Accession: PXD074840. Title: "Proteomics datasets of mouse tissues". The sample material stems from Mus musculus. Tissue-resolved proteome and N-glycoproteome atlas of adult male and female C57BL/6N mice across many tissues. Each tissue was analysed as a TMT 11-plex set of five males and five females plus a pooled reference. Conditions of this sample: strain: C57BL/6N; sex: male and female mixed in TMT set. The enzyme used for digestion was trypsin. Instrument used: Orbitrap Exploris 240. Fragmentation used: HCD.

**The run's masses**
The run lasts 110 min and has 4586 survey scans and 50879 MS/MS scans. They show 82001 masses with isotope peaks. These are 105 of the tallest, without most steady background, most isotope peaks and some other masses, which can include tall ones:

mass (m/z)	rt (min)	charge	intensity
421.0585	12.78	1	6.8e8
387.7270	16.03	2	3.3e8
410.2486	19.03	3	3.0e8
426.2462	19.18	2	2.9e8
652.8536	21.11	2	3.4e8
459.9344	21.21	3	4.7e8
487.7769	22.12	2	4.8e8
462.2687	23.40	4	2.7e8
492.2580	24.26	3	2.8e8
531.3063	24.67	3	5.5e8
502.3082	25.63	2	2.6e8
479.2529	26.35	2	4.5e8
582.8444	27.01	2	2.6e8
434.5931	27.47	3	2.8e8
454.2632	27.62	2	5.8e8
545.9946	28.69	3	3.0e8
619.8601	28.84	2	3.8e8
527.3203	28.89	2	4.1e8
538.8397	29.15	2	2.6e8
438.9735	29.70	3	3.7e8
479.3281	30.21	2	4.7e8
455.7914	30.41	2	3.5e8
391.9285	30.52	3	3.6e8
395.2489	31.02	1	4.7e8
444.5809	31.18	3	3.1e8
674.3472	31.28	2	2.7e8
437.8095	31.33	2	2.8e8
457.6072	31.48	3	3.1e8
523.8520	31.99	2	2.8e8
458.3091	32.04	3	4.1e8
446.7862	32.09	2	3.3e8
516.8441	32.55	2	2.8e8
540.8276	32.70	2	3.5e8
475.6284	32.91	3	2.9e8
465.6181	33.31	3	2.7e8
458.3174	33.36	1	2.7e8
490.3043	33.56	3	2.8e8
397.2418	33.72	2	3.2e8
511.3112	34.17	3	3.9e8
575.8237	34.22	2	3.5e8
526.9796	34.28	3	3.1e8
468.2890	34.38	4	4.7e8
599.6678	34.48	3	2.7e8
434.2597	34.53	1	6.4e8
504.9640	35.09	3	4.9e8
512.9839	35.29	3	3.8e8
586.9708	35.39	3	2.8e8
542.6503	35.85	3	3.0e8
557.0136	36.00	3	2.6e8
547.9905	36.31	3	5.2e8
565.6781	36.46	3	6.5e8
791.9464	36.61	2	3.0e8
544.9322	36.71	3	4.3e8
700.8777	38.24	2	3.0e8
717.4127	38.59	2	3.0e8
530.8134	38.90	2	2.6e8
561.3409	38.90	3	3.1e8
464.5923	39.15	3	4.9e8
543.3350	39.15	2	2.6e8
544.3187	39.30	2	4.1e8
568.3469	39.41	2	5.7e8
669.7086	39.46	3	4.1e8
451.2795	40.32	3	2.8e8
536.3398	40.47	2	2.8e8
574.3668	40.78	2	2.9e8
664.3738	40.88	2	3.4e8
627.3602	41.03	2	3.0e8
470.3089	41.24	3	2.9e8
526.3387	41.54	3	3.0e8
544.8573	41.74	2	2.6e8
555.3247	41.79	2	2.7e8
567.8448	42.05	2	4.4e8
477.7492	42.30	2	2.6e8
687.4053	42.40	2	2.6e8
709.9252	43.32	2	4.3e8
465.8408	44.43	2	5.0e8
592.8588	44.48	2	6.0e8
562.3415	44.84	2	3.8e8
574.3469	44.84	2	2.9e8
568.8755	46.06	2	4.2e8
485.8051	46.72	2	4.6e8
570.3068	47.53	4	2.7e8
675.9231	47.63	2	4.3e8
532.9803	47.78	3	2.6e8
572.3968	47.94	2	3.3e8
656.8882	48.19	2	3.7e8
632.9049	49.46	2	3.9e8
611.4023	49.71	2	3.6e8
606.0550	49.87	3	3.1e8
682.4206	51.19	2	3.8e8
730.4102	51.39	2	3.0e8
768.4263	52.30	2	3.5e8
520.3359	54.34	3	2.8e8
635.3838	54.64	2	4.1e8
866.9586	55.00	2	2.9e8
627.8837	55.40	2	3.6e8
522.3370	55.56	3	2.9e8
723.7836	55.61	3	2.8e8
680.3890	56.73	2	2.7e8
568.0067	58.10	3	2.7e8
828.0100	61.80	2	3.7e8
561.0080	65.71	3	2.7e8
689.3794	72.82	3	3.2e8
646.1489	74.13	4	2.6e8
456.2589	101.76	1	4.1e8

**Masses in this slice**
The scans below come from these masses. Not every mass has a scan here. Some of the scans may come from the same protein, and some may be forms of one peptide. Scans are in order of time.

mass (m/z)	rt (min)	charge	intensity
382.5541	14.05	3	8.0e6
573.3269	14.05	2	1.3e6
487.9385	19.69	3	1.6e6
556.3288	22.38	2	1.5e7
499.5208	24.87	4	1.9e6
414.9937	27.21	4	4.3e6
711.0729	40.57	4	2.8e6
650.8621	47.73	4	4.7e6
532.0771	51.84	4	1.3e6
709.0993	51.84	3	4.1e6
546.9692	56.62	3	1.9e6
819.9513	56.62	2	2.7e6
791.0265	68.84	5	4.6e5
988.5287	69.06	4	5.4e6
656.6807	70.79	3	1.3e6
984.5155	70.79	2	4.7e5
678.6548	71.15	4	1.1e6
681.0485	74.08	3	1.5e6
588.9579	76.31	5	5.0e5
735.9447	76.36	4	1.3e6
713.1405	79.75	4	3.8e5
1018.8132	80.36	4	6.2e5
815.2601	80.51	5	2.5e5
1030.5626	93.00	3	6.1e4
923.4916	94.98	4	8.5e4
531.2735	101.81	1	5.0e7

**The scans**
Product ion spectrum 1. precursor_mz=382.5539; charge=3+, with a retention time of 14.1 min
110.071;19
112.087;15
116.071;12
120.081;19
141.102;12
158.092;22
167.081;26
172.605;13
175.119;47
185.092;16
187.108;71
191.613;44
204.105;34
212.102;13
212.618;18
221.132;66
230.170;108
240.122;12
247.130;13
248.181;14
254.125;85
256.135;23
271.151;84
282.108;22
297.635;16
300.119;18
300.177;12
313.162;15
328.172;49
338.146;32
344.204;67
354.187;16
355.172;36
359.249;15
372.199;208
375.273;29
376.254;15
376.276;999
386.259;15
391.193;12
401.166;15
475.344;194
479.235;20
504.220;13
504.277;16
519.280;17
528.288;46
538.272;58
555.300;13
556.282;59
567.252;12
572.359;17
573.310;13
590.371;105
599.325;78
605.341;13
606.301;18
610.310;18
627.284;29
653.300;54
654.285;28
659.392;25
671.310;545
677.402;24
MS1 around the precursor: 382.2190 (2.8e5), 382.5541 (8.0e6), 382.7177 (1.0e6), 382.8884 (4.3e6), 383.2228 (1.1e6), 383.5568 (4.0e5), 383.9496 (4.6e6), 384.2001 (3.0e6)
Matched peaks: 112.087 [immonium R-NH3] | 167.081 [internal-PS-H2O] | 185.092 [internal-PS] | 230.170 [cleaved tag] | 254.125 [b2-NH3] | 271.151 [b2] | 282.108 [internal-PSD-H2O] | 300.119 [internal-PSD] | 344.204 [a3] | 354.187 [b3-H2O] | 355.172 [b3-NH3] | 359.249 [y1-NH3] | 372.199 [b3] | 376.276 [y1] | 401.166 [internal-TPSD] | 475.344 [y2] | 528.288 [a5] | 538.272 [b5-H2O] | 556.282 [b5] | 572.359 [y3-H2O] | 590.371 [y3] | 653.300 [b6-H2O] | 654.285 [b6-NH3] | 659.392 [y4-H2O] | 671.310 [b6] | 677.402 [y4]
ID: NRTPSDVK(+229.16) [0.99]
From: Acidic leucine-rich nuclear phosphoprotein 32 family member A (Anp32a, O35381) (or a close relative)

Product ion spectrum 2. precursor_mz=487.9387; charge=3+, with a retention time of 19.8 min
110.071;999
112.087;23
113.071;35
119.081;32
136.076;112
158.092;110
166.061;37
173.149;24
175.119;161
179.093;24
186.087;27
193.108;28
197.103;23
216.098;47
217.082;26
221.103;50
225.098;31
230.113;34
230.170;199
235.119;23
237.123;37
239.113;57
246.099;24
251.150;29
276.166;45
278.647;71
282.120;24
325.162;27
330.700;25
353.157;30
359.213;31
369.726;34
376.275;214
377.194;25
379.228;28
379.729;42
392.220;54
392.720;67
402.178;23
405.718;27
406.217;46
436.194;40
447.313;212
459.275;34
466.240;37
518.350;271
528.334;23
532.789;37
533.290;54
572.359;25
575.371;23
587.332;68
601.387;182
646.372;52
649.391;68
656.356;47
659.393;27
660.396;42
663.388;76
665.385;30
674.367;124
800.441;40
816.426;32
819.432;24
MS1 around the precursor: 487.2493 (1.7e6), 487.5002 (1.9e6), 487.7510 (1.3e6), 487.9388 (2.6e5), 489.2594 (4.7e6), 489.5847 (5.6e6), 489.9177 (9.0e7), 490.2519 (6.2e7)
Matched peaks: 110.071 [immonium H] | 221.103 [b2-H2O] | 230.170 [cleaved tag] | 239.113 [b2] | 325.162 [a3] | 353.157 [b3] | 376.275 [y1] | 466.240 [b4] | 663.388 [y4] | 800.441 [y5]
ID: HTNLVPHGTEK(+229.16) [0.75]; or other [0.25]
From: Murinoglobulin-1 (Mug1, P28665), if the peptide is right

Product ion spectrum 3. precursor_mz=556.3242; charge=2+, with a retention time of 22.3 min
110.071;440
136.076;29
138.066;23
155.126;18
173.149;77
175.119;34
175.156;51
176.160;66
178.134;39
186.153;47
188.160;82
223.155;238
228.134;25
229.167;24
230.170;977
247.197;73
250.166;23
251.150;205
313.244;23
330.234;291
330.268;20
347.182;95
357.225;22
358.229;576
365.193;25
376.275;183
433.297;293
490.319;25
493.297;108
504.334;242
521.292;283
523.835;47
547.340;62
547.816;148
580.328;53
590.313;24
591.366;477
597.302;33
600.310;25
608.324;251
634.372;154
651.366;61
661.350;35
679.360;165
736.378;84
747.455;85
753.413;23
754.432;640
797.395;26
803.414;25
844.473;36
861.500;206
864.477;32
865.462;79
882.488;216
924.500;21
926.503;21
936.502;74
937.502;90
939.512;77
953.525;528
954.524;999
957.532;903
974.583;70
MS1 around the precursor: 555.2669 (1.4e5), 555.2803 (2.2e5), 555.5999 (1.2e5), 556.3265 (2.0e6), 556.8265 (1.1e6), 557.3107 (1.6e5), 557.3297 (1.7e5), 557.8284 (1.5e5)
Matched peaks: 110.071 [immonium H] | 223.155 [a2] | 230.170 [cleaved tag] | 251.150 [b2] | 347.182 [b3-H2O] | 365.193 [b3] | 376.275 [y1] | 490.319 [y2] | 547.340 [y3] | 547.816 [precursor-NH3(2+)] | 634.372 [y4] | 736.378 [b7] | 747.455 [y5] | 844.473 [y6-NH3] | 861.500 [y6] | 974.583 [y7]
ID: HLNLSGNK(+229.16) [0.98]
From: Acidic leucine-rich nuclear phosphoprotein 32 family member A (Anp32a, O35381) (or a close relative)

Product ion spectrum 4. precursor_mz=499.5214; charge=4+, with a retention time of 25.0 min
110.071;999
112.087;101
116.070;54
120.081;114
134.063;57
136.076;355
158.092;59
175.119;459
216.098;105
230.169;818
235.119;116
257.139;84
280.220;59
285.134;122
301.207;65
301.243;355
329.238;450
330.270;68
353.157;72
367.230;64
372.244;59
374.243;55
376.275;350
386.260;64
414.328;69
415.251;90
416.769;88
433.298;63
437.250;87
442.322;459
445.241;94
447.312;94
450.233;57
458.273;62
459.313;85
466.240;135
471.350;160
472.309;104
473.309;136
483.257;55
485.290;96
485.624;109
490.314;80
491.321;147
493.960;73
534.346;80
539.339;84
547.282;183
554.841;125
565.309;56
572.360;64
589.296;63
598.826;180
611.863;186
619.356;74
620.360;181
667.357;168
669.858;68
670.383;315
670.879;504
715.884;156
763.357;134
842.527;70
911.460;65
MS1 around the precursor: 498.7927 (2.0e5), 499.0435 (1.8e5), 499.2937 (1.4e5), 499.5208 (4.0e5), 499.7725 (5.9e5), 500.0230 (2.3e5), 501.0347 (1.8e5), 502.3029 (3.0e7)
Matched peaks: 110.071 [immonium H] | 112.087 [immonium R-NH3] | 136.076 [immonium Y] | 158.092 [y1-NH3] | 175.119 [y1] | 230.169 [cleaved tag] | 353.157 [b3] | 437.250 [y3] | 445.241 [y9(3+)] | 466.240 [b4] | 565.309 [b5] | 572.360 [internal-K(+229.16)DV] | 598.826 [y8(2+)] | 667.357 [y9(2+)] | 715.884 [y10(2+)]
ID: HTNLVPHGTEK(+229.16)DVYR [0.99]
From: Murinoglobulin-1 (Mug1, P28665)

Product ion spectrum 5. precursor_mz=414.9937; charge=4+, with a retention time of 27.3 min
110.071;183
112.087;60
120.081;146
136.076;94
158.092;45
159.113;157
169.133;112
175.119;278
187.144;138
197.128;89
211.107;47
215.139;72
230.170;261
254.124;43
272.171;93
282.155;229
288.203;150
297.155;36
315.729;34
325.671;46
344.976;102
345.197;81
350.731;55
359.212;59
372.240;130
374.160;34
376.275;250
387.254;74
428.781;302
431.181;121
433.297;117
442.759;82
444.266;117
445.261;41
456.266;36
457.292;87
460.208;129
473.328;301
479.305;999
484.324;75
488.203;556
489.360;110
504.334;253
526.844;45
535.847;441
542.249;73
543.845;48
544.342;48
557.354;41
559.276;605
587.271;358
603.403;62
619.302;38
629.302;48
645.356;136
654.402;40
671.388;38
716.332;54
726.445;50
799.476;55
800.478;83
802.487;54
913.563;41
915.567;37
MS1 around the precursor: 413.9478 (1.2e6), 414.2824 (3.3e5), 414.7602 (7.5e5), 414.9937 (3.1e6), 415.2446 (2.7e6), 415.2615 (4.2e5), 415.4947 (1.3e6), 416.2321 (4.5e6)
Matched peaks: none made
ID: unassigned

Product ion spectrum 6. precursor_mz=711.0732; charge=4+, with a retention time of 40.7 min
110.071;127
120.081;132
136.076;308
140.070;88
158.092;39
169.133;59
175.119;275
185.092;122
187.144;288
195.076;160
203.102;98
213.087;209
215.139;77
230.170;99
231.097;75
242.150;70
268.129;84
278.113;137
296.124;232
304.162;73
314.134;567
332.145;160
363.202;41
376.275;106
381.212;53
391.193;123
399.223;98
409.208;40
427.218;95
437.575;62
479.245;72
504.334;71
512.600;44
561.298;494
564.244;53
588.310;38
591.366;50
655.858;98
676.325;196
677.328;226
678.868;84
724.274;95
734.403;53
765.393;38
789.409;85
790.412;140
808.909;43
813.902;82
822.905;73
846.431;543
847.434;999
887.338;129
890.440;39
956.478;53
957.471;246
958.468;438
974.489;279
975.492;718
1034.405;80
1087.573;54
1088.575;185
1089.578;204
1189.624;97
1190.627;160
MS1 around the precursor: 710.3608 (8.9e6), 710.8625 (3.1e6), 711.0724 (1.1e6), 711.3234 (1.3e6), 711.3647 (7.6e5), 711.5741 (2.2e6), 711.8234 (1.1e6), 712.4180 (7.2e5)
Matched peaks: 110.071 [immonium H] | 120.081 [immonium F] | 136.076 [immonium Y] | 158.092 [y1-NH3] | 175.119 [y1] | 230.170 [cleaved tag] | 304.162 [y2] | 437.575 [b7(3+)] | 564.244 [y4] | 655.858 [b7(2+)] | 724.274 [y5] | 813.902 [b10-H2O(2+)] | 822.905 [b10(2+)] | 887.338 [y6] | 1034.405 [y7]
ID: (+229.16)-VNHK(+229.16)EEDSC(+57.02)SYFYC(+57.02)MEER [0.90]
From: Murinoglobulin-1 (Mug1, P28665)

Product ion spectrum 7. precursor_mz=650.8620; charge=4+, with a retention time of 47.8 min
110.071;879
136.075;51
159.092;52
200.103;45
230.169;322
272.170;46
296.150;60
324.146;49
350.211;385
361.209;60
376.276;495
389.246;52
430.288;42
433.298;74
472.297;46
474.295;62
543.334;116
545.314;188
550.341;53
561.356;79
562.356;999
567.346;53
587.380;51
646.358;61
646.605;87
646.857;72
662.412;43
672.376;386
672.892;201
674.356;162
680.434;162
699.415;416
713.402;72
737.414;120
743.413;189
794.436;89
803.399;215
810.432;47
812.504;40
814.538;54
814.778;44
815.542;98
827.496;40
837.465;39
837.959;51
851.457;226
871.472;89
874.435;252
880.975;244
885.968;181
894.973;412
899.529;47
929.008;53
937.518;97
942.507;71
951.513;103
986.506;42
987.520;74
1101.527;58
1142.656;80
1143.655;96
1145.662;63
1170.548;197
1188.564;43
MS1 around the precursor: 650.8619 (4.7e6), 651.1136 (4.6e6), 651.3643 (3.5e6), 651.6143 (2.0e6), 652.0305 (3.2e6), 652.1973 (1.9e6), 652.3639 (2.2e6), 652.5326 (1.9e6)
Matched peaks: 110.071 [immonium H] | 159.092 [immonium W] | 230.169 [cleaved tag] | 296.150 [internal-HW-CO] | 324.146 [internal-HW] | 350.211 [y3(2+)] | 376.276 [y1] | 430.288 [b2] | 545.314 [b3] | 562.356 [y2] | 646.358 [precursor-H2O(4+)] | 646.605 [precursor-NH3(4+)] | 646.857 [precursor-NH3(4+)+i] | 672.892 [b8(2+)] | 674.356 [b4] | 699.415 [y3] | 737.414 [b9(2+)] | 794.436 [b10(2+)] | 803.399 [b5] | 812.504 [y4] | 851.457 [b11(2+)] | 874.435 [b6] | 885.968 [b12-H2O(2+)] | 894.973 [b12(2+)] | 899.529 [y5] | 942.507 [b13-H2O(2+)] | 951.513 [b13(2+)] | 987.520 [b7]
ID: (+229.16)-SLDEEAIK(+229.16)ENNSIHWK(+229.16) [0.99]
From: Murinoglobulin-1 (Mug1, P28665)

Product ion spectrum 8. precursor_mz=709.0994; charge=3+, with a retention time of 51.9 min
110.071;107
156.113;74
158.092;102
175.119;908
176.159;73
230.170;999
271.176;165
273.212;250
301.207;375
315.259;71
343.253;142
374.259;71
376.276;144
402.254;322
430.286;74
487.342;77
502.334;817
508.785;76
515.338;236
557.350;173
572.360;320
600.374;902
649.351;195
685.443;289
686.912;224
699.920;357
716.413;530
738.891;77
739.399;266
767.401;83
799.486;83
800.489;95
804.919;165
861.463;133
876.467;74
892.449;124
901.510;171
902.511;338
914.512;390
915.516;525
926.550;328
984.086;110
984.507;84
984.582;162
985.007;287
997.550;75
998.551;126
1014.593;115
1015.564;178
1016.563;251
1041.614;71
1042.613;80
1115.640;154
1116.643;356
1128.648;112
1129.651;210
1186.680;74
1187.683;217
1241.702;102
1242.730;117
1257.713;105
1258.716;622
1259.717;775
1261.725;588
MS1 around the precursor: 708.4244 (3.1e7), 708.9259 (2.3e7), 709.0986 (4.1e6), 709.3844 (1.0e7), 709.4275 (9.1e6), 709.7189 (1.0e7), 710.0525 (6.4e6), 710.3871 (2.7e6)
Matched peaks: 230.170 [cleaved tag] | 315.259 [a1] | 343.253 [b1] | 376.276 [y1] | 557.350 [b3] | 600.374 [b7(2+)] | 716.413 [y4] | 926.550 [y6]
ID: (+229.16)-LVDIK(+229.16)GDPIPNEK(+229.16) [0.90]
From: Murinoglobulin-1 (Mug1, P28665)
Further peaks fit a co-eluting peptide: (+229.16)-ATLGINDTLIR/2 at m/z 708.42, with 175.119 [y1] | 402.254 [b2] | 502.334 [y4] | 515.338 [b3] | 572.360 [b4] | 685.443 [b5] | 799.486 [b6] | 901.510 [y8] | 914.512 [b7] | 1014.593 [y9] | 1015.564 [b8] | 1115.640 [y10] | 1128.648 [b9]

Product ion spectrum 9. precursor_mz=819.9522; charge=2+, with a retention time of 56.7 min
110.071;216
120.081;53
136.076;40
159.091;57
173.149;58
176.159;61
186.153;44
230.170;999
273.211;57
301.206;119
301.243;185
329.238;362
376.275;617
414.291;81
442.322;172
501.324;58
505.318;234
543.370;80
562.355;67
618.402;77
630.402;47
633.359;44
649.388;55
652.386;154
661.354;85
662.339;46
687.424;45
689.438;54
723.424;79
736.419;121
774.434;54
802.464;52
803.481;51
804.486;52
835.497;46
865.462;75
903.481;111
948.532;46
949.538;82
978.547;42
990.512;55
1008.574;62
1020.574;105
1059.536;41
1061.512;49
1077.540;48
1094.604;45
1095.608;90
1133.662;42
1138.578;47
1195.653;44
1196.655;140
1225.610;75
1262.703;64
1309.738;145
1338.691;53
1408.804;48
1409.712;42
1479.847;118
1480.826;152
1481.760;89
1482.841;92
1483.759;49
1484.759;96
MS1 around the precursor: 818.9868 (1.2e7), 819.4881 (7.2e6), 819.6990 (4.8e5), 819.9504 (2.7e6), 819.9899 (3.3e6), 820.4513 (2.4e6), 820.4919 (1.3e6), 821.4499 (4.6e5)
Matched peaks: 159.091 [immonium W] | 230.170 [cleaved tag] | 273.211 [a1] | 301.206 [b1] | 376.275 [y1] | 414.291 [b2] | 501.324 [b3] | 562.355 [y2] | 633.359 [a4] | 649.388 [y3] | 661.354 [b4] | 736.419 [y4] | 774.434 [b5] | 865.462 [y5] | 903.481 [b6] | 978.547 [y6] | 990.512 [b7] | 1059.536 [b8-H2O] | 1077.540 [b8] | 1138.578 [y7] | 1225.610 [y8] | 1338.691 [y9]
ID: (+229.16)-ALSC(+57.02)LESSWK(+229.16) [0.99]
From: Murinoglobulin-1 (Mug1, P28665) (or a close relative)

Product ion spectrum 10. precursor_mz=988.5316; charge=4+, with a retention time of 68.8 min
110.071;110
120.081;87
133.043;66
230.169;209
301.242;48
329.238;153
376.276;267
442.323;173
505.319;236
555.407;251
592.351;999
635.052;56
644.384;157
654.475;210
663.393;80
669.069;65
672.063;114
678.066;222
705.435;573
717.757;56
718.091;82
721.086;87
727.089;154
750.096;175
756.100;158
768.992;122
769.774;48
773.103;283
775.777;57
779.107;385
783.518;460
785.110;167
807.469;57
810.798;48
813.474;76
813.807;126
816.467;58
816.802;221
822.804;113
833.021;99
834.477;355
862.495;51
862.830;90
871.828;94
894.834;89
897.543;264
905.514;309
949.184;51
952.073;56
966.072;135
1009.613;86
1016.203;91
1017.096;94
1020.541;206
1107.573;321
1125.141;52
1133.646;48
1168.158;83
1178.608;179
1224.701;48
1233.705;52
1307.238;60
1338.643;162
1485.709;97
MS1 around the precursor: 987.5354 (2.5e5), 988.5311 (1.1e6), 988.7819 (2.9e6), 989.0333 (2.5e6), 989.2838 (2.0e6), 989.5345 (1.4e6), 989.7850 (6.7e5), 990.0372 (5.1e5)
Matched peaks: 110.071 [immonium H] | 120.081 [immonium F] | 133.043 [immonium C(cam)] | 230.169 [cleaved tag] | 301.242 [a1] | 329.238 [b1] | 376.276 [y1] | 442.323 [b2] | 505.319 [y2] | 555.407 [b3] | 592.351 [y3] | 644.384 [b13(3+)] | 654.475 [b4] | 678.066 [b14(3+)] | 705.435 [y4] | 727.089 [b15(3+)] | 756.100 [b16(3+)] | 768.992 [b10(2+)] | 783.518 [b5] | 785.110 [b17(3+)] | 816.467 [y5-H2O] | 822.804 [b18(3+)] | 833.021 [b11(2+)] | 834.477 [y5] | 871.828 [b19(3+)] | 897.543 [b12(2+)] | 905.514 [y6] | 966.072 [b13(2+)] | 1009.613 [b7] | 1016.203 [b23(3+)] | 1020.541 [y7] | 1107.573 [y8] | 1125.141 [b16-NH3(2+)] | 1133.646 [b16(2+)] | 1168.158 [b17-H2O(2+)] | 1178.608 [y9] | 1224.701 [b18-H2O(2+)] | 1233.705 [b18(2+)] | 1307.238 [b19(2+)] | 1338.643 [y10] | 1485.709 [y11]
ID: (+229.16)-VLIVEPEGIK(+229.16)QEHTFSSLFC(+57.02)ASDAEISEK(+229.16) [0.99]
From: Murinoglobulin-1 (Mug1, P28665)

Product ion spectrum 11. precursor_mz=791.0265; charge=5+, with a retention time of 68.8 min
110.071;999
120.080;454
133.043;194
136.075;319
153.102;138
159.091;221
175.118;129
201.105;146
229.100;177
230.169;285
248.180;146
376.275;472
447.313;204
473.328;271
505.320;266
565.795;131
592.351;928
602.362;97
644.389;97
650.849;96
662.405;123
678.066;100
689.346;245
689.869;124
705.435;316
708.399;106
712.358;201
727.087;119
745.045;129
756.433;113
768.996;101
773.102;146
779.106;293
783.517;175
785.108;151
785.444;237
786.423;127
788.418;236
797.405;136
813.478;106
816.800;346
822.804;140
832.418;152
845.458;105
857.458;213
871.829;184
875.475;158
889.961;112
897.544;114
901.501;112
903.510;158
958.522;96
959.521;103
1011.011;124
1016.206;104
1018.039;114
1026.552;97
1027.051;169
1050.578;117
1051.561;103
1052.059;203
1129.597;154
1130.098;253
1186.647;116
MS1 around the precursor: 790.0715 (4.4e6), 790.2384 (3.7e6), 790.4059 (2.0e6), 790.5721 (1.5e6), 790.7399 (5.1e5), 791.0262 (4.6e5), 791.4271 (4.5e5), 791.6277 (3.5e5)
The same neutral mass as scan 10, in a different charge state and at about the same time. Recurring here: that scan's b17(3+), b18(3+), b19(3+), b23(3+), y1, y2, y3 and y4.
Matched peaks: 110.071 [immonium H] | 120.080 [immonium F] | 133.043 [immonium C(cam)] | 230.169 [cleaved tag] | 376.275 [y1] | 505.320 [y2] | 592.351 [y3] | 644.389 [b13(3+)] | 678.066 [b14(3+)] | 705.435 [y4] | 727.087 [b15(3+)] | 768.996 [b10(2+)] | 783.517 [b5] | 785.108 [b17(3+)] | 785.444 [b17(3+)+i] | 822.804 [b18(3+)] | 871.829 [b19(3+)] | 897.544 [b12(2+)] | 1016.206 [b23(3+)]
ID: (+229.16)-VLIVEPEGIK(+229.16)QEHTFSSLFC(+57.02)ASDAEISEK(+229.16) [0.99]
From: Murinoglobulin-1 (Mug1, P28665)

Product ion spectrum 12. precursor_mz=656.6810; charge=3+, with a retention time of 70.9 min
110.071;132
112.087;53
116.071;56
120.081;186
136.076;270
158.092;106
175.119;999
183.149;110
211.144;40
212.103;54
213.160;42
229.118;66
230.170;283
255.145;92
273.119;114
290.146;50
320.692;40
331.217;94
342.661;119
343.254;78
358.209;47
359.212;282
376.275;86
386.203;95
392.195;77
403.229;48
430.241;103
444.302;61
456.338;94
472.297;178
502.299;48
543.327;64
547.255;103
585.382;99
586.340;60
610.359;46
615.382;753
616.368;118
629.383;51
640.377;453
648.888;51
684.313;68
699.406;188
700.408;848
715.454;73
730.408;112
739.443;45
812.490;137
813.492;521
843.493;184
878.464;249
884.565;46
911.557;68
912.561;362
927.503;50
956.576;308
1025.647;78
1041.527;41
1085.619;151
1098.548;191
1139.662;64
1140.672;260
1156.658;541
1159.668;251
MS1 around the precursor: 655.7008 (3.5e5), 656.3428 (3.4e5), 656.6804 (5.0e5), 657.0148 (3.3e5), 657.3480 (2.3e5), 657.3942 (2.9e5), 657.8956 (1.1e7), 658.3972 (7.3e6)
Matched peaks: 112.087 [immonium R-NH3] | 120.081 [immonium F] | 136.076 [immonium Y] | 158.092 [y1-NH3] | 175.119 [y1] | 230.170 [cleaved tag] | 255.145 [y2-NH3] | 320.692 [y6(2+)] | 343.254 [b1] | 430.241 [y4] | 456.338 [b2] | 543.327 [y5] | 616.368 [b3] | 640.377 [y6] | 739.443 [y7] | 878.464 [b5] | 927.503 [y9] | 1041.527 [b6] | 1098.548 [b7]
ID: (+229.16)-IIC(+57.02)FDYGMVPISAPR [0.99]
From: Murinoglobulin-1 (Mug1, P28665)

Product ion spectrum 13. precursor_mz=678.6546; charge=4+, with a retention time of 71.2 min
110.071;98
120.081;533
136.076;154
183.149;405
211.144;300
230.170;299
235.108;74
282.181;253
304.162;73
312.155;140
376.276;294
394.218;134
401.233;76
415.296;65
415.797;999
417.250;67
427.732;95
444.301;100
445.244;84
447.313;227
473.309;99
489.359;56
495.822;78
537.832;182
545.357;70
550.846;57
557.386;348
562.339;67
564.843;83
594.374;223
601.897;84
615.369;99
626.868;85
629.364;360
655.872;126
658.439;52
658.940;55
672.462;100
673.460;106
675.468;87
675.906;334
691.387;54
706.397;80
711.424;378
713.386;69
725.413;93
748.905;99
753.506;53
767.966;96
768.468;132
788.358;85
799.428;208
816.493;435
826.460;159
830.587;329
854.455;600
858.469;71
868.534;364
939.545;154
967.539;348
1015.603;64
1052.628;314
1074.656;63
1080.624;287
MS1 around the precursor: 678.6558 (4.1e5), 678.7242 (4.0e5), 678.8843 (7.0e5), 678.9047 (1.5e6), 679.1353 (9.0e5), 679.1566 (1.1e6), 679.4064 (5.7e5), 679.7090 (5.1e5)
Matched peaks: 136.076 [immonium Y] | 183.149 [internal-PL-CO] | 211.144 [internal-PL] | 230.170 [cleaved tag] | 235.108 [internal-AY] | 282.181 [internal-PLA] | 376.276 [y1] | 401.233 [b3] | 415.797 [y3(2+)] | 427.732 [b7(2+)] | 445.244 [internal-PLAY] | 473.309 [y4(2+)] | 537.832 [y5(2+)] | 594.374 [y6(2+)] | 675.906 [y7(2+)] | 711.424 [y8(2+)] | 725.413 [b6] | 767.966 [y9(2+)] | 768.468 [y9(2+)+i] | 816.493 [y10(2+)] | 826.460 [a7] | 830.587 [y3] | 854.455 [b7] | 939.545 [a8] | 967.539 [b8] | 1052.628 [a9] | 1074.656 [y5] | 1080.624 [b9]
ID: MLRPLNELLPLAYIEDPK(+229.16)K(+229.16) [0.99]
From: Murinoglobulin-1 (Mug1, P28665)

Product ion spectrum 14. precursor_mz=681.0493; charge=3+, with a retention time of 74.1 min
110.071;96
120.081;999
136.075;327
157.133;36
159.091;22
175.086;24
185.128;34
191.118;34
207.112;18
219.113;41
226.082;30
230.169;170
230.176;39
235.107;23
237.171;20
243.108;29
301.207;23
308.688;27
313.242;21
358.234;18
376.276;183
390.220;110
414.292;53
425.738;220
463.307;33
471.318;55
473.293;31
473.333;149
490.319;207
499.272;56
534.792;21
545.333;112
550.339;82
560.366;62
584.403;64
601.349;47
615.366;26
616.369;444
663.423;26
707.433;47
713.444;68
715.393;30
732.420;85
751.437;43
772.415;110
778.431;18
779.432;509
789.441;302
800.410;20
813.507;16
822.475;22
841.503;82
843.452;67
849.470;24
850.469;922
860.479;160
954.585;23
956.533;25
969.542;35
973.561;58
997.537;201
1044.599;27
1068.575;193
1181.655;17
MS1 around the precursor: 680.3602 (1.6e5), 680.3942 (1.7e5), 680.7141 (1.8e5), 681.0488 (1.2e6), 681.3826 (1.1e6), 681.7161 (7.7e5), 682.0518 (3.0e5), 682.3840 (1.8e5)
Matched peaks: 120.081 [immonium F] | 136.075 [immonium Y] | 157.133 [internal-AL-CO] | 185.128 [internal-AL] | 191.118 [internal-AF-CO] | 207.112 [internal-AY-CO] | 219.113 [internal-AF] | 230.169 [cleaved tag] | 235.107 [internal-AY] | 243.108 [internal-NQ] | 301.207 [b1] | 376.276 [y1] | 414.292 [b2] | 473.293 [y2-NH3] | 490.319 [y2] | 545.333 [b3] | 601.349 [y3-NH3] | 616.369 [b4] | 715.393 [y4-NH3] | 732.420 [y4] | 751.437 [a5] | 772.415 [y5-NH3] | 779.432 [b5] | 789.441 [y5] | 822.475 [a6] | 843.452 [y6-NH3] | 850.469 [b6] | 860.479 [y6] | 956.533 [y7-NH3] | 969.542 [a7] | 973.561 [y7] | 997.537 [b7] | 1044.599 [y8] | 1068.575 [b8] | 1181.655 [b9]
ID: (+229.16)-ALMAYAFALAGNQNK(+229.16) [0.99]
From: Murinoglobulin-1 (Mug1, P28665)

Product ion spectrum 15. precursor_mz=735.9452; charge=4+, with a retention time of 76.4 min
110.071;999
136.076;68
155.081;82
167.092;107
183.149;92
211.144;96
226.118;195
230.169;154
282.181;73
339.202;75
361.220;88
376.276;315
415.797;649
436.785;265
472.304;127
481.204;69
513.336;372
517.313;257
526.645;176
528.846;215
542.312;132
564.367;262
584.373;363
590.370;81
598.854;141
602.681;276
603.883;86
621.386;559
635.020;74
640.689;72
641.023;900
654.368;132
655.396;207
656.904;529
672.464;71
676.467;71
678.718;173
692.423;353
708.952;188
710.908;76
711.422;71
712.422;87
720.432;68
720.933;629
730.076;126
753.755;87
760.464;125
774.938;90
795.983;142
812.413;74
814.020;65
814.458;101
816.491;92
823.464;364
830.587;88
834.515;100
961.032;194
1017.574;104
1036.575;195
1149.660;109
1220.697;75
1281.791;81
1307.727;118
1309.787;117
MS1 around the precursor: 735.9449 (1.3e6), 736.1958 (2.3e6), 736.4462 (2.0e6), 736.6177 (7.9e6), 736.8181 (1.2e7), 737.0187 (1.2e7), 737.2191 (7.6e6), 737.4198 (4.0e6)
Against scan 13, this peptide measures about 229.16 Da heavier. The peaks in common include that scan's y1, y3, y3(2+), y8(2+) and y10(2+). Shifted by that mass, divided by the ion's charge: scan 13's b7(2+) to 542.312, b9 to 1309.787.
Matched peaks: 136.076 [immonium Y] | 230.169 [cleaved tag] | 376.276 [y1] | 415.797 [y3(2+)] | 542.312 [b7(2+)] | 598.854 [b8(2+)] | 655.396 [b9(2+)] | 711.422 [y8(2+)] | 760.464 [b11(2+)] | 795.983 [b12(2+)] | 816.491 [y10(2+)] | 830.587 [y3] | 1281.791 [a9] | 1309.787 [b9]
ID: (+229.16)-MLRPLNELLPLAYIEDPK(+229.16)K(+229.16) [0.90]
From: Murinoglobulin-1 (Mug1, P28665)
Further peaks fit a co-eluting peptide: (+229.16)-K(+229.16)VADALANAAGHLDDLPGALSALSDLHAHK(+229.16)/5 at m/z 736.62, with 513.336 [y2] | 584.373 [y3] | 834.515 [y5] | 1036.575 [y7] | 1149.660 [y8] | 1220.697 [y9] | 1307.727 [y10]

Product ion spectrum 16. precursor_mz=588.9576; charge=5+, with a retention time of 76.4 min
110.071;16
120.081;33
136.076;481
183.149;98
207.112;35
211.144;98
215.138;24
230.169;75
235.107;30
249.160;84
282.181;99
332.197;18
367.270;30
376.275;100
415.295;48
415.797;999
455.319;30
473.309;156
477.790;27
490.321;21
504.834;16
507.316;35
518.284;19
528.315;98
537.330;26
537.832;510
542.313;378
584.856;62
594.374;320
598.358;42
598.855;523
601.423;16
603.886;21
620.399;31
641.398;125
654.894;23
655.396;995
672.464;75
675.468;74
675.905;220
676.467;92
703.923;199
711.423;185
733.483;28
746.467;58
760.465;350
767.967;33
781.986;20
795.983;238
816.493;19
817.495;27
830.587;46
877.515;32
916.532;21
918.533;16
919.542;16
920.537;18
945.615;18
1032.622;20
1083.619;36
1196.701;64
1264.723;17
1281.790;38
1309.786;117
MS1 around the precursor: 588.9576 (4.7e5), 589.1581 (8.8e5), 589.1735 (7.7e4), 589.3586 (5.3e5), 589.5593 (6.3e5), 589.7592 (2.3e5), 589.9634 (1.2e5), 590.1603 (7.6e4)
The same neutral mass as scan 15, at another charge and at about the same time. Recurring here: scan 15's b9(2+), b11(2+), b12(2+), y1, y3, y3(2+), y8(2+) and y10(2+).
Matched peaks: 136.076 [immonium Y] | 183.149 [internal-PL-CO] | 207.112 [internal-AY-CO] | 211.144 [internal-PL] | 230.169 [cleaved tag] | 235.107 [internal-AY] | 282.181 [internal-PLA] | 367.270 [y2(2+)] | 376.275 [y1] | 415.797 [y3(2+)] | 455.319 [internal-PK(+229.16)] | 473.309 [y4(2+)] | 477.790 [b6(2+)] | 537.832 [y5(2+)] | 542.313 [b7(2+)] | 594.374 [y6(2+)] | 598.855 [b8(2+)] | 655.396 [b9(2+)] | 675.905 [y7(2+)] | 703.923 [b10(2+)] | 711.423 [y8(2+)] | 760.465 [b11(2+)] | 767.967 [y9(2+)] | 795.983 [b12(2+)] | 816.493 [y10(2+)] | 830.587 [y3] | 877.515 [b13(2+)] | 945.615 [y4] | 1083.619 [b7] | 1196.701 [b8] | 1281.790 [a9] | 1309.786 [b9]
ID: (+229.16)-MLRPLNELLPLAYIEDPK(+229.16)K(+229.16) [0.99]
From: Murinoglobulin-1 (Mug1, P28665)

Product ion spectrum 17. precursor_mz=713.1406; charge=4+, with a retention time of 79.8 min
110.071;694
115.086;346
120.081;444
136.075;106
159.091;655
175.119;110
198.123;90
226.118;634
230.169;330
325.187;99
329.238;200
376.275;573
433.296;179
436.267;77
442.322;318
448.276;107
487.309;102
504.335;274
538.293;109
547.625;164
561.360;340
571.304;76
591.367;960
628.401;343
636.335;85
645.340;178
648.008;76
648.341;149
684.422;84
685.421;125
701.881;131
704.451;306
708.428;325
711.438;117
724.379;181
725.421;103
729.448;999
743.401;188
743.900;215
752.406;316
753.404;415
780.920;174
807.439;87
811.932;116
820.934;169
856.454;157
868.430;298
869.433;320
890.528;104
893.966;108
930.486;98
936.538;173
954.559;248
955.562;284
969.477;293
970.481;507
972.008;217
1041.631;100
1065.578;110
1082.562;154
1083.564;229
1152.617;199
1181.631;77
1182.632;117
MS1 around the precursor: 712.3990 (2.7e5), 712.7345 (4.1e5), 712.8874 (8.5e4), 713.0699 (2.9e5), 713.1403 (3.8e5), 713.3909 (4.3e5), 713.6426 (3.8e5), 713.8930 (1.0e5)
Matched peaks: 110.071 [immonium H] | 120.081 [immonium F] | 159.091 [immonium W] | 230.169 [cleaved tag] | 376.275 [y1] | 448.276 [b2] | 487.309 [y2-NH3] | 504.335 [y2] | 547.625 [b12(3+)] | 561.360 [b3] | 571.304 [b13(3+)] | 591.367 [y3] | 636.335 [b9-H2O(2+)] | 645.340 [b9(2+)] | 701.881 [b10(2+)] | 704.451 [y4] | 708.428 [b4] | 743.401 [b11-H2O(2+)] | 743.900 [b11-H2O(2+)+i] | 752.406 [b11(2+)] | 811.932 [b12-H2O(2+)] | 820.934 [b12(2+)] | 856.454 [b13(2+)] | 890.528 [y5] | 936.538 [b6] | 1065.578 [b7] | 1152.617 [b8]
ID: (+229.16)-AFIFIDESHITHAFTWLSQK(+229.16) [0.99]
From: Murinoglobulin-1 (Mug1, P28665)

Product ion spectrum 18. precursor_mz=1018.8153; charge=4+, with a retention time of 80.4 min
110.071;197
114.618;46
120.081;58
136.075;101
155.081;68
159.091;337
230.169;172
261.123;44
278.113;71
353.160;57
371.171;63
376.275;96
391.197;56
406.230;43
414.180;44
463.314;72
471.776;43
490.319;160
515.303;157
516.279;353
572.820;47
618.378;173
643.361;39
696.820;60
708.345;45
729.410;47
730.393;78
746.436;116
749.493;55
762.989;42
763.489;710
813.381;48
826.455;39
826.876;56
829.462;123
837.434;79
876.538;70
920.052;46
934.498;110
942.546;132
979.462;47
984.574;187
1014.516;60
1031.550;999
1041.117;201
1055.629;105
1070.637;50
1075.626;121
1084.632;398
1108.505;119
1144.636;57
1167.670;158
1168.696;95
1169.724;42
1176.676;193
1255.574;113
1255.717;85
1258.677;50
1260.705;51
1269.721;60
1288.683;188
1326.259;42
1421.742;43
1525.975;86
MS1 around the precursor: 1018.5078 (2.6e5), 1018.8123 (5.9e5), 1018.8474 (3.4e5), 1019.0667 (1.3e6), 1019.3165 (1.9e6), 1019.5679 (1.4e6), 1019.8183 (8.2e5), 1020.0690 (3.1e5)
Matched peaks: 136.075 [immonium Y] | 155.081 [internal-PG] | 159.091 [immonium W] | 230.169 [cleaved tag] | 278.113 [internal-YN] | 353.160 [internal-PSW-H2O] | 371.171 [internal-PSW] | 376.275 [y1] | 391.197 [internal-IYN] | 414.180 [internal-PGMQ] | 490.319 [y2] | 515.303 [b3] | 516.279 [y7(2+)] | 572.820 [y8(2+)] | 618.378 [y3] | 643.361 [b4] | 729.410 [y4-NH3] | 730.393 [b5] | 746.436 [y4] | 763.489 [b10(2+)] | 829.462 [b6] | 876.538 [b12(2+)] | 920.052 [b13(2+)] | 934.498 [y6] | 942.546 [b7] | 984.574 [b14(2+)] | 1014.516 [y7-NH3] | 1031.550 [y7] | 1041.117 [b15(2+)] | 1055.629 [b8] | 1075.626 [b16-H2O(2+)] | 1084.632 [b16(2+)] | 1144.636 [y8] | 1167.670 [b18-H2O(2+)] | 1176.676 [b18(2+)] | 1258.677 [y9] | 1260.705 [b19-H2O(2+)] | 1269.721 [b19(2+)] | 1326.259 [b20(2+)] | 1421.742 [y10] | 1525.975 [b10]
ID: (+229.16)-AVDQSVLLLK(+229.16)PESELSPSWIYNLPGMQQNK(+229.16) [0.99]
From: Murinoglobulin-1 (Mug1, P28665)
Further peaks fit a co-eluting peptide: (+229.16)-AYEDAAEEFHPYIPFFATFDSK(+229.16)/3 at m/z 1018.51, with 708.345 [b4] | 826.455 [y5] | 979.462 [b7] | 1108.505 [b8] | 1255.574 [b9] | 1288.683 [y9]

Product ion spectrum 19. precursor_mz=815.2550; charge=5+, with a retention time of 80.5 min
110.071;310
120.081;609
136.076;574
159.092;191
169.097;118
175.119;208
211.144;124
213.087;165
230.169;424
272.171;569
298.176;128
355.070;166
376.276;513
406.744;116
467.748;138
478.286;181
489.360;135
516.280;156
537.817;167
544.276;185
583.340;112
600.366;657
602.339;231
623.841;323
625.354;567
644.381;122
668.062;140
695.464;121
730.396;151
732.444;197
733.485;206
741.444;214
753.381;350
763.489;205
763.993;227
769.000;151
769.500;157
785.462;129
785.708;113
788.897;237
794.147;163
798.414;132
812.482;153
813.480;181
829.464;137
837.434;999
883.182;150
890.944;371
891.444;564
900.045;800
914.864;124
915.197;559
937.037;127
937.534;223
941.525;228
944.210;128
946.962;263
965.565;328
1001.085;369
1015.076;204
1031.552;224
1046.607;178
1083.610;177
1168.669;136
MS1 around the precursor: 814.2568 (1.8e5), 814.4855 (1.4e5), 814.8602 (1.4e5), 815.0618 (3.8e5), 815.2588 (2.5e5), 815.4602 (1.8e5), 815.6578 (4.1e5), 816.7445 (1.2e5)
The same neutral mass as scan 18, in a different charge state and at about the same time. Recurring here: scan 18's b5, b6, b10(2+), y1, y7 and y7(2+).
Matched peaks: 136.076 [immonium Y] | 159.092 [immonium W] | 230.169 [cleaved tag] | 376.276 [y1] | 467.748 [y6(2+)] | 516.280 [y7(2+)] | 600.366 [y3-H2O] | 625.354 [b4-H2O] | 730.396 [b5] | 763.489 [b10(2+)] | 763.993 [b10(2+)+i] | 829.464 [b6] | 1031.552 [y7]
ID: (+229.16)-AVDQSVLLLK(+229.16)PESELSPSWIYNLPGMQQNK(+229.16) [0.60]; or other [0.40]
From: Murinoglobulin-1 (Mug1, P28665), if the peptide is right

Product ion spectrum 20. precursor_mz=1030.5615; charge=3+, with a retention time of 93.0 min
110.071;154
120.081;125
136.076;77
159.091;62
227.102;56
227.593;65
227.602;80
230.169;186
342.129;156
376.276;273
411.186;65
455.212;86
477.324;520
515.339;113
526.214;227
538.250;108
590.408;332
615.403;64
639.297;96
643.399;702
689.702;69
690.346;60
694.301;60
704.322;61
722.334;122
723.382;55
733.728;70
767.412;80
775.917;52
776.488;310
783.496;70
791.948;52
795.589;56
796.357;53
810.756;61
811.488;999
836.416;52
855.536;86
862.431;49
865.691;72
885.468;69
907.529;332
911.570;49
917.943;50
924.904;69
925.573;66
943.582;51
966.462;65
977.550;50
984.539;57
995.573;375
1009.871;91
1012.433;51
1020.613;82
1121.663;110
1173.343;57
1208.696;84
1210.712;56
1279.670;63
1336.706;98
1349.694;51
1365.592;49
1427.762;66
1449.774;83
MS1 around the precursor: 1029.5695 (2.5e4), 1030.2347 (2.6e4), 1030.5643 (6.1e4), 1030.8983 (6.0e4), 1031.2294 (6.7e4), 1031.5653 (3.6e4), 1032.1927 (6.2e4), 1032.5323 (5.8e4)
Matched peaks: 159.091 [immonium W] | 227.102 [internal-PE] | 230.169 [cleaved tag] | 342.129 [internal-PED] | 376.276 [y1] | 411.186 [internal-PSPE] | 455.212 [internal-PEDL] | 477.324 [y2] | 515.339 [b3] | 526.214 [internal-PSPED] | 590.408 [y3] | 615.403 [a4] | 639.297 [internal-PSPEDL] | 643.399 [b4] | 776.488 [y4] | 783.496 [a6] | 811.488 [b6] | 907.529 [y5] | 995.573 [b8] | 1020.613 [y6] | 1121.663 [y7] | 1208.696 [y8] | 1279.670 [y21-NH3(2+)] | 1336.706 [b11] | 1449.774 [b12]
ID: (+229.16)-LTAQPAPSPEDLTLSMSTIMWLTK(+229.16) [0.99]
From: Murinoglobulin-1 (Mug1, P28665)

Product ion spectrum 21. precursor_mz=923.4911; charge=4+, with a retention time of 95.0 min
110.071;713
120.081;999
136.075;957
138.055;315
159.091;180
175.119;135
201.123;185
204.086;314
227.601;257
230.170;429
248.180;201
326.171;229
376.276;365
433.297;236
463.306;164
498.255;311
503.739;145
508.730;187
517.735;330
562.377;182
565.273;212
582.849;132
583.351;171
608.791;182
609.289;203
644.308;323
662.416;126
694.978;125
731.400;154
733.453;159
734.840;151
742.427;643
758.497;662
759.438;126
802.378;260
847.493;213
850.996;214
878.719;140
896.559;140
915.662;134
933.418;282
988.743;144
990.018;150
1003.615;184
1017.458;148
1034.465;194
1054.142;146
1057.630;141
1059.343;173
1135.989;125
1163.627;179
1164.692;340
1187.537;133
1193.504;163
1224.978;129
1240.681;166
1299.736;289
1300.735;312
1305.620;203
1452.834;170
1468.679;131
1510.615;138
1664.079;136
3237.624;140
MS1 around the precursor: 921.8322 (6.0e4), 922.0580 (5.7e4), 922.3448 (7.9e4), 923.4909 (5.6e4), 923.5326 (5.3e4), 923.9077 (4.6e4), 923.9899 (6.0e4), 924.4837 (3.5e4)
Matched peaks: 110.071 [immonium H] | 136.075 [immonium Y] | 230.170 [cleaved tag] | 376.276 [y1] | 463.306 [y2] | 562.377 [y3] | 582.849 [y9(2+)] | 583.351 [y9(2+)+i] | 758.497 [y5] | 802.378 [b6] | 847.493 [y14(2+)] | 933.418 [b7] | 1034.465 [b8] | 1164.692 [y9] | 1305.620 [b11] | 1468.679 [b12]
ID: (+229.16)-GGVDDEMTLSAYITMALLESSLPATHPVVSK(+229.16) [0.90]
From: Murinoglobulin-1 (Mug1, P28665)

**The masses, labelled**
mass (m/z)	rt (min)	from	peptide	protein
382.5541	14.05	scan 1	NRTPSDVK(+229.16)	Anp32a (or a close relative)
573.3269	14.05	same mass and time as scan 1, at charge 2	NRTPSDVK(+229.16)	Anp32a (or a close relative)
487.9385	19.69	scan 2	HTNLVPHGTEK(+229.16) (uncertain)	Mug1, if the peptide is right
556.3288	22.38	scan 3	HLNLSGNK(+229.16)	Anp32a (or a close relative)
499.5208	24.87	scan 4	HTNLVPHGTEK(+229.16)DVYR	Mug1
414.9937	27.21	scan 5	no label	-
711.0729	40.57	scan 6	(+229.16)-VNHK(+229.16)EEDSC(+57.02)SYFYC(+57.02)MEER	Mug1
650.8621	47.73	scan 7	(+229.16)-SLDEEAIK(+229.16)ENNSIHWK(+229.16)	Mug1
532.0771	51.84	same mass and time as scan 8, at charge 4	(+229.16)-LVDIK(+229.16)GDPIPNEK(+229.16)	Mug1
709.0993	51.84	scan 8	(+229.16)-LVDIK(+229.16)GDPIPNEK(+229.16)	Mug1
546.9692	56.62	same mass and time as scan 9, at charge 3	(+229.16)-ALSC(+57.02)LESSWK(+229.16)	Mug1 (or a close relative)
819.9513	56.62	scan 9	(+229.16)-ALSC(+57.02)LESSWK(+229.16)	Mug1 (or a close relative)
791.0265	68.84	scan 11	(+229.16)-VLIVEPEGIK(+229.16)QEHTFSSLFC(+57.02)ASDAEISEK(+229.16)	Mug1
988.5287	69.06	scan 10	(+229.16)-VLIVEPEGIK(+229.16)QEHTFSSLFC(+57.02)ASDAEISEK(+229.16)	Mug1
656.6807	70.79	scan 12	(+229.16)-IIC(+57.02)FDYGMVPISAPR	Mug1
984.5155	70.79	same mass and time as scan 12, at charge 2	(+229.16)-IIC(+57.02)FDYGMVPISAPR	Mug1
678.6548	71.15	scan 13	MLRPLNELLPLAYIEDPK(+229.16)K(+229.16)	Mug1
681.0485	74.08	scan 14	(+229.16)-ALMAYAFALAGNQNK(+229.16)	Mug1
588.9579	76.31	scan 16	(+229.16)-MLRPLNELLPLAYIEDPK(+229.16)K(+229.16)	Mug1
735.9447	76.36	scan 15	(+229.16)-MLRPLNELLPLAYIEDPK(+229.16)K(+229.16)	Mug1
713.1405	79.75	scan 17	(+229.16)-AFIFIDESHITHAFTWLSQK(+229.16)	Mug1
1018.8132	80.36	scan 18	(+229.16)-AVDQSVLLLK(+229.16)PESELSPSWIYNLPGMQQNK(+229.16)	Mug1
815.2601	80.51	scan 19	(+229.16)-AVDQSVLLLK(+229.16)PESELSPSWIYNLPGMQQNK(+229.16) (uncertain)	Mug1, if the peptide is right
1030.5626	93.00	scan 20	(+229.16)-LTAQPAPSPEDLTLSMSTIMWLTK(+229.16)	Mug1
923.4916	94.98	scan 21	(+229.16)-GGVDDEMTLSAYITMALLESSLPATHPVVSK(+229.16)	Mug1
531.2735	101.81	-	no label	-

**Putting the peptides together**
- Scans 1 and 3: 2 peptides of Acidic leucine-rich nuclear phosphoprotein 32 family member A (Anp32a, O35381). These scans cover residues 13-20 and 92-99 of its 247 residues. Each could also come from a close relative.
- Scans 4, 6, 7, 8, 9, 10, 11, 12, 13, 14, 15, 16, 17, 18, 20 and 21: 13 peptides of Murinoglobulin-1 (Mug1, P28665). These scans cover residues 154-172, 361-373, 413-430, 591-620, 645-659, 678-692, 904-932, 1056-1075, 1095-1135, 1150-1164, 1171-1186 and 1219-1242 of its 1476 residues. 1 of the peptides could also come from a close relative. Scans 2 and 19 may belong here too.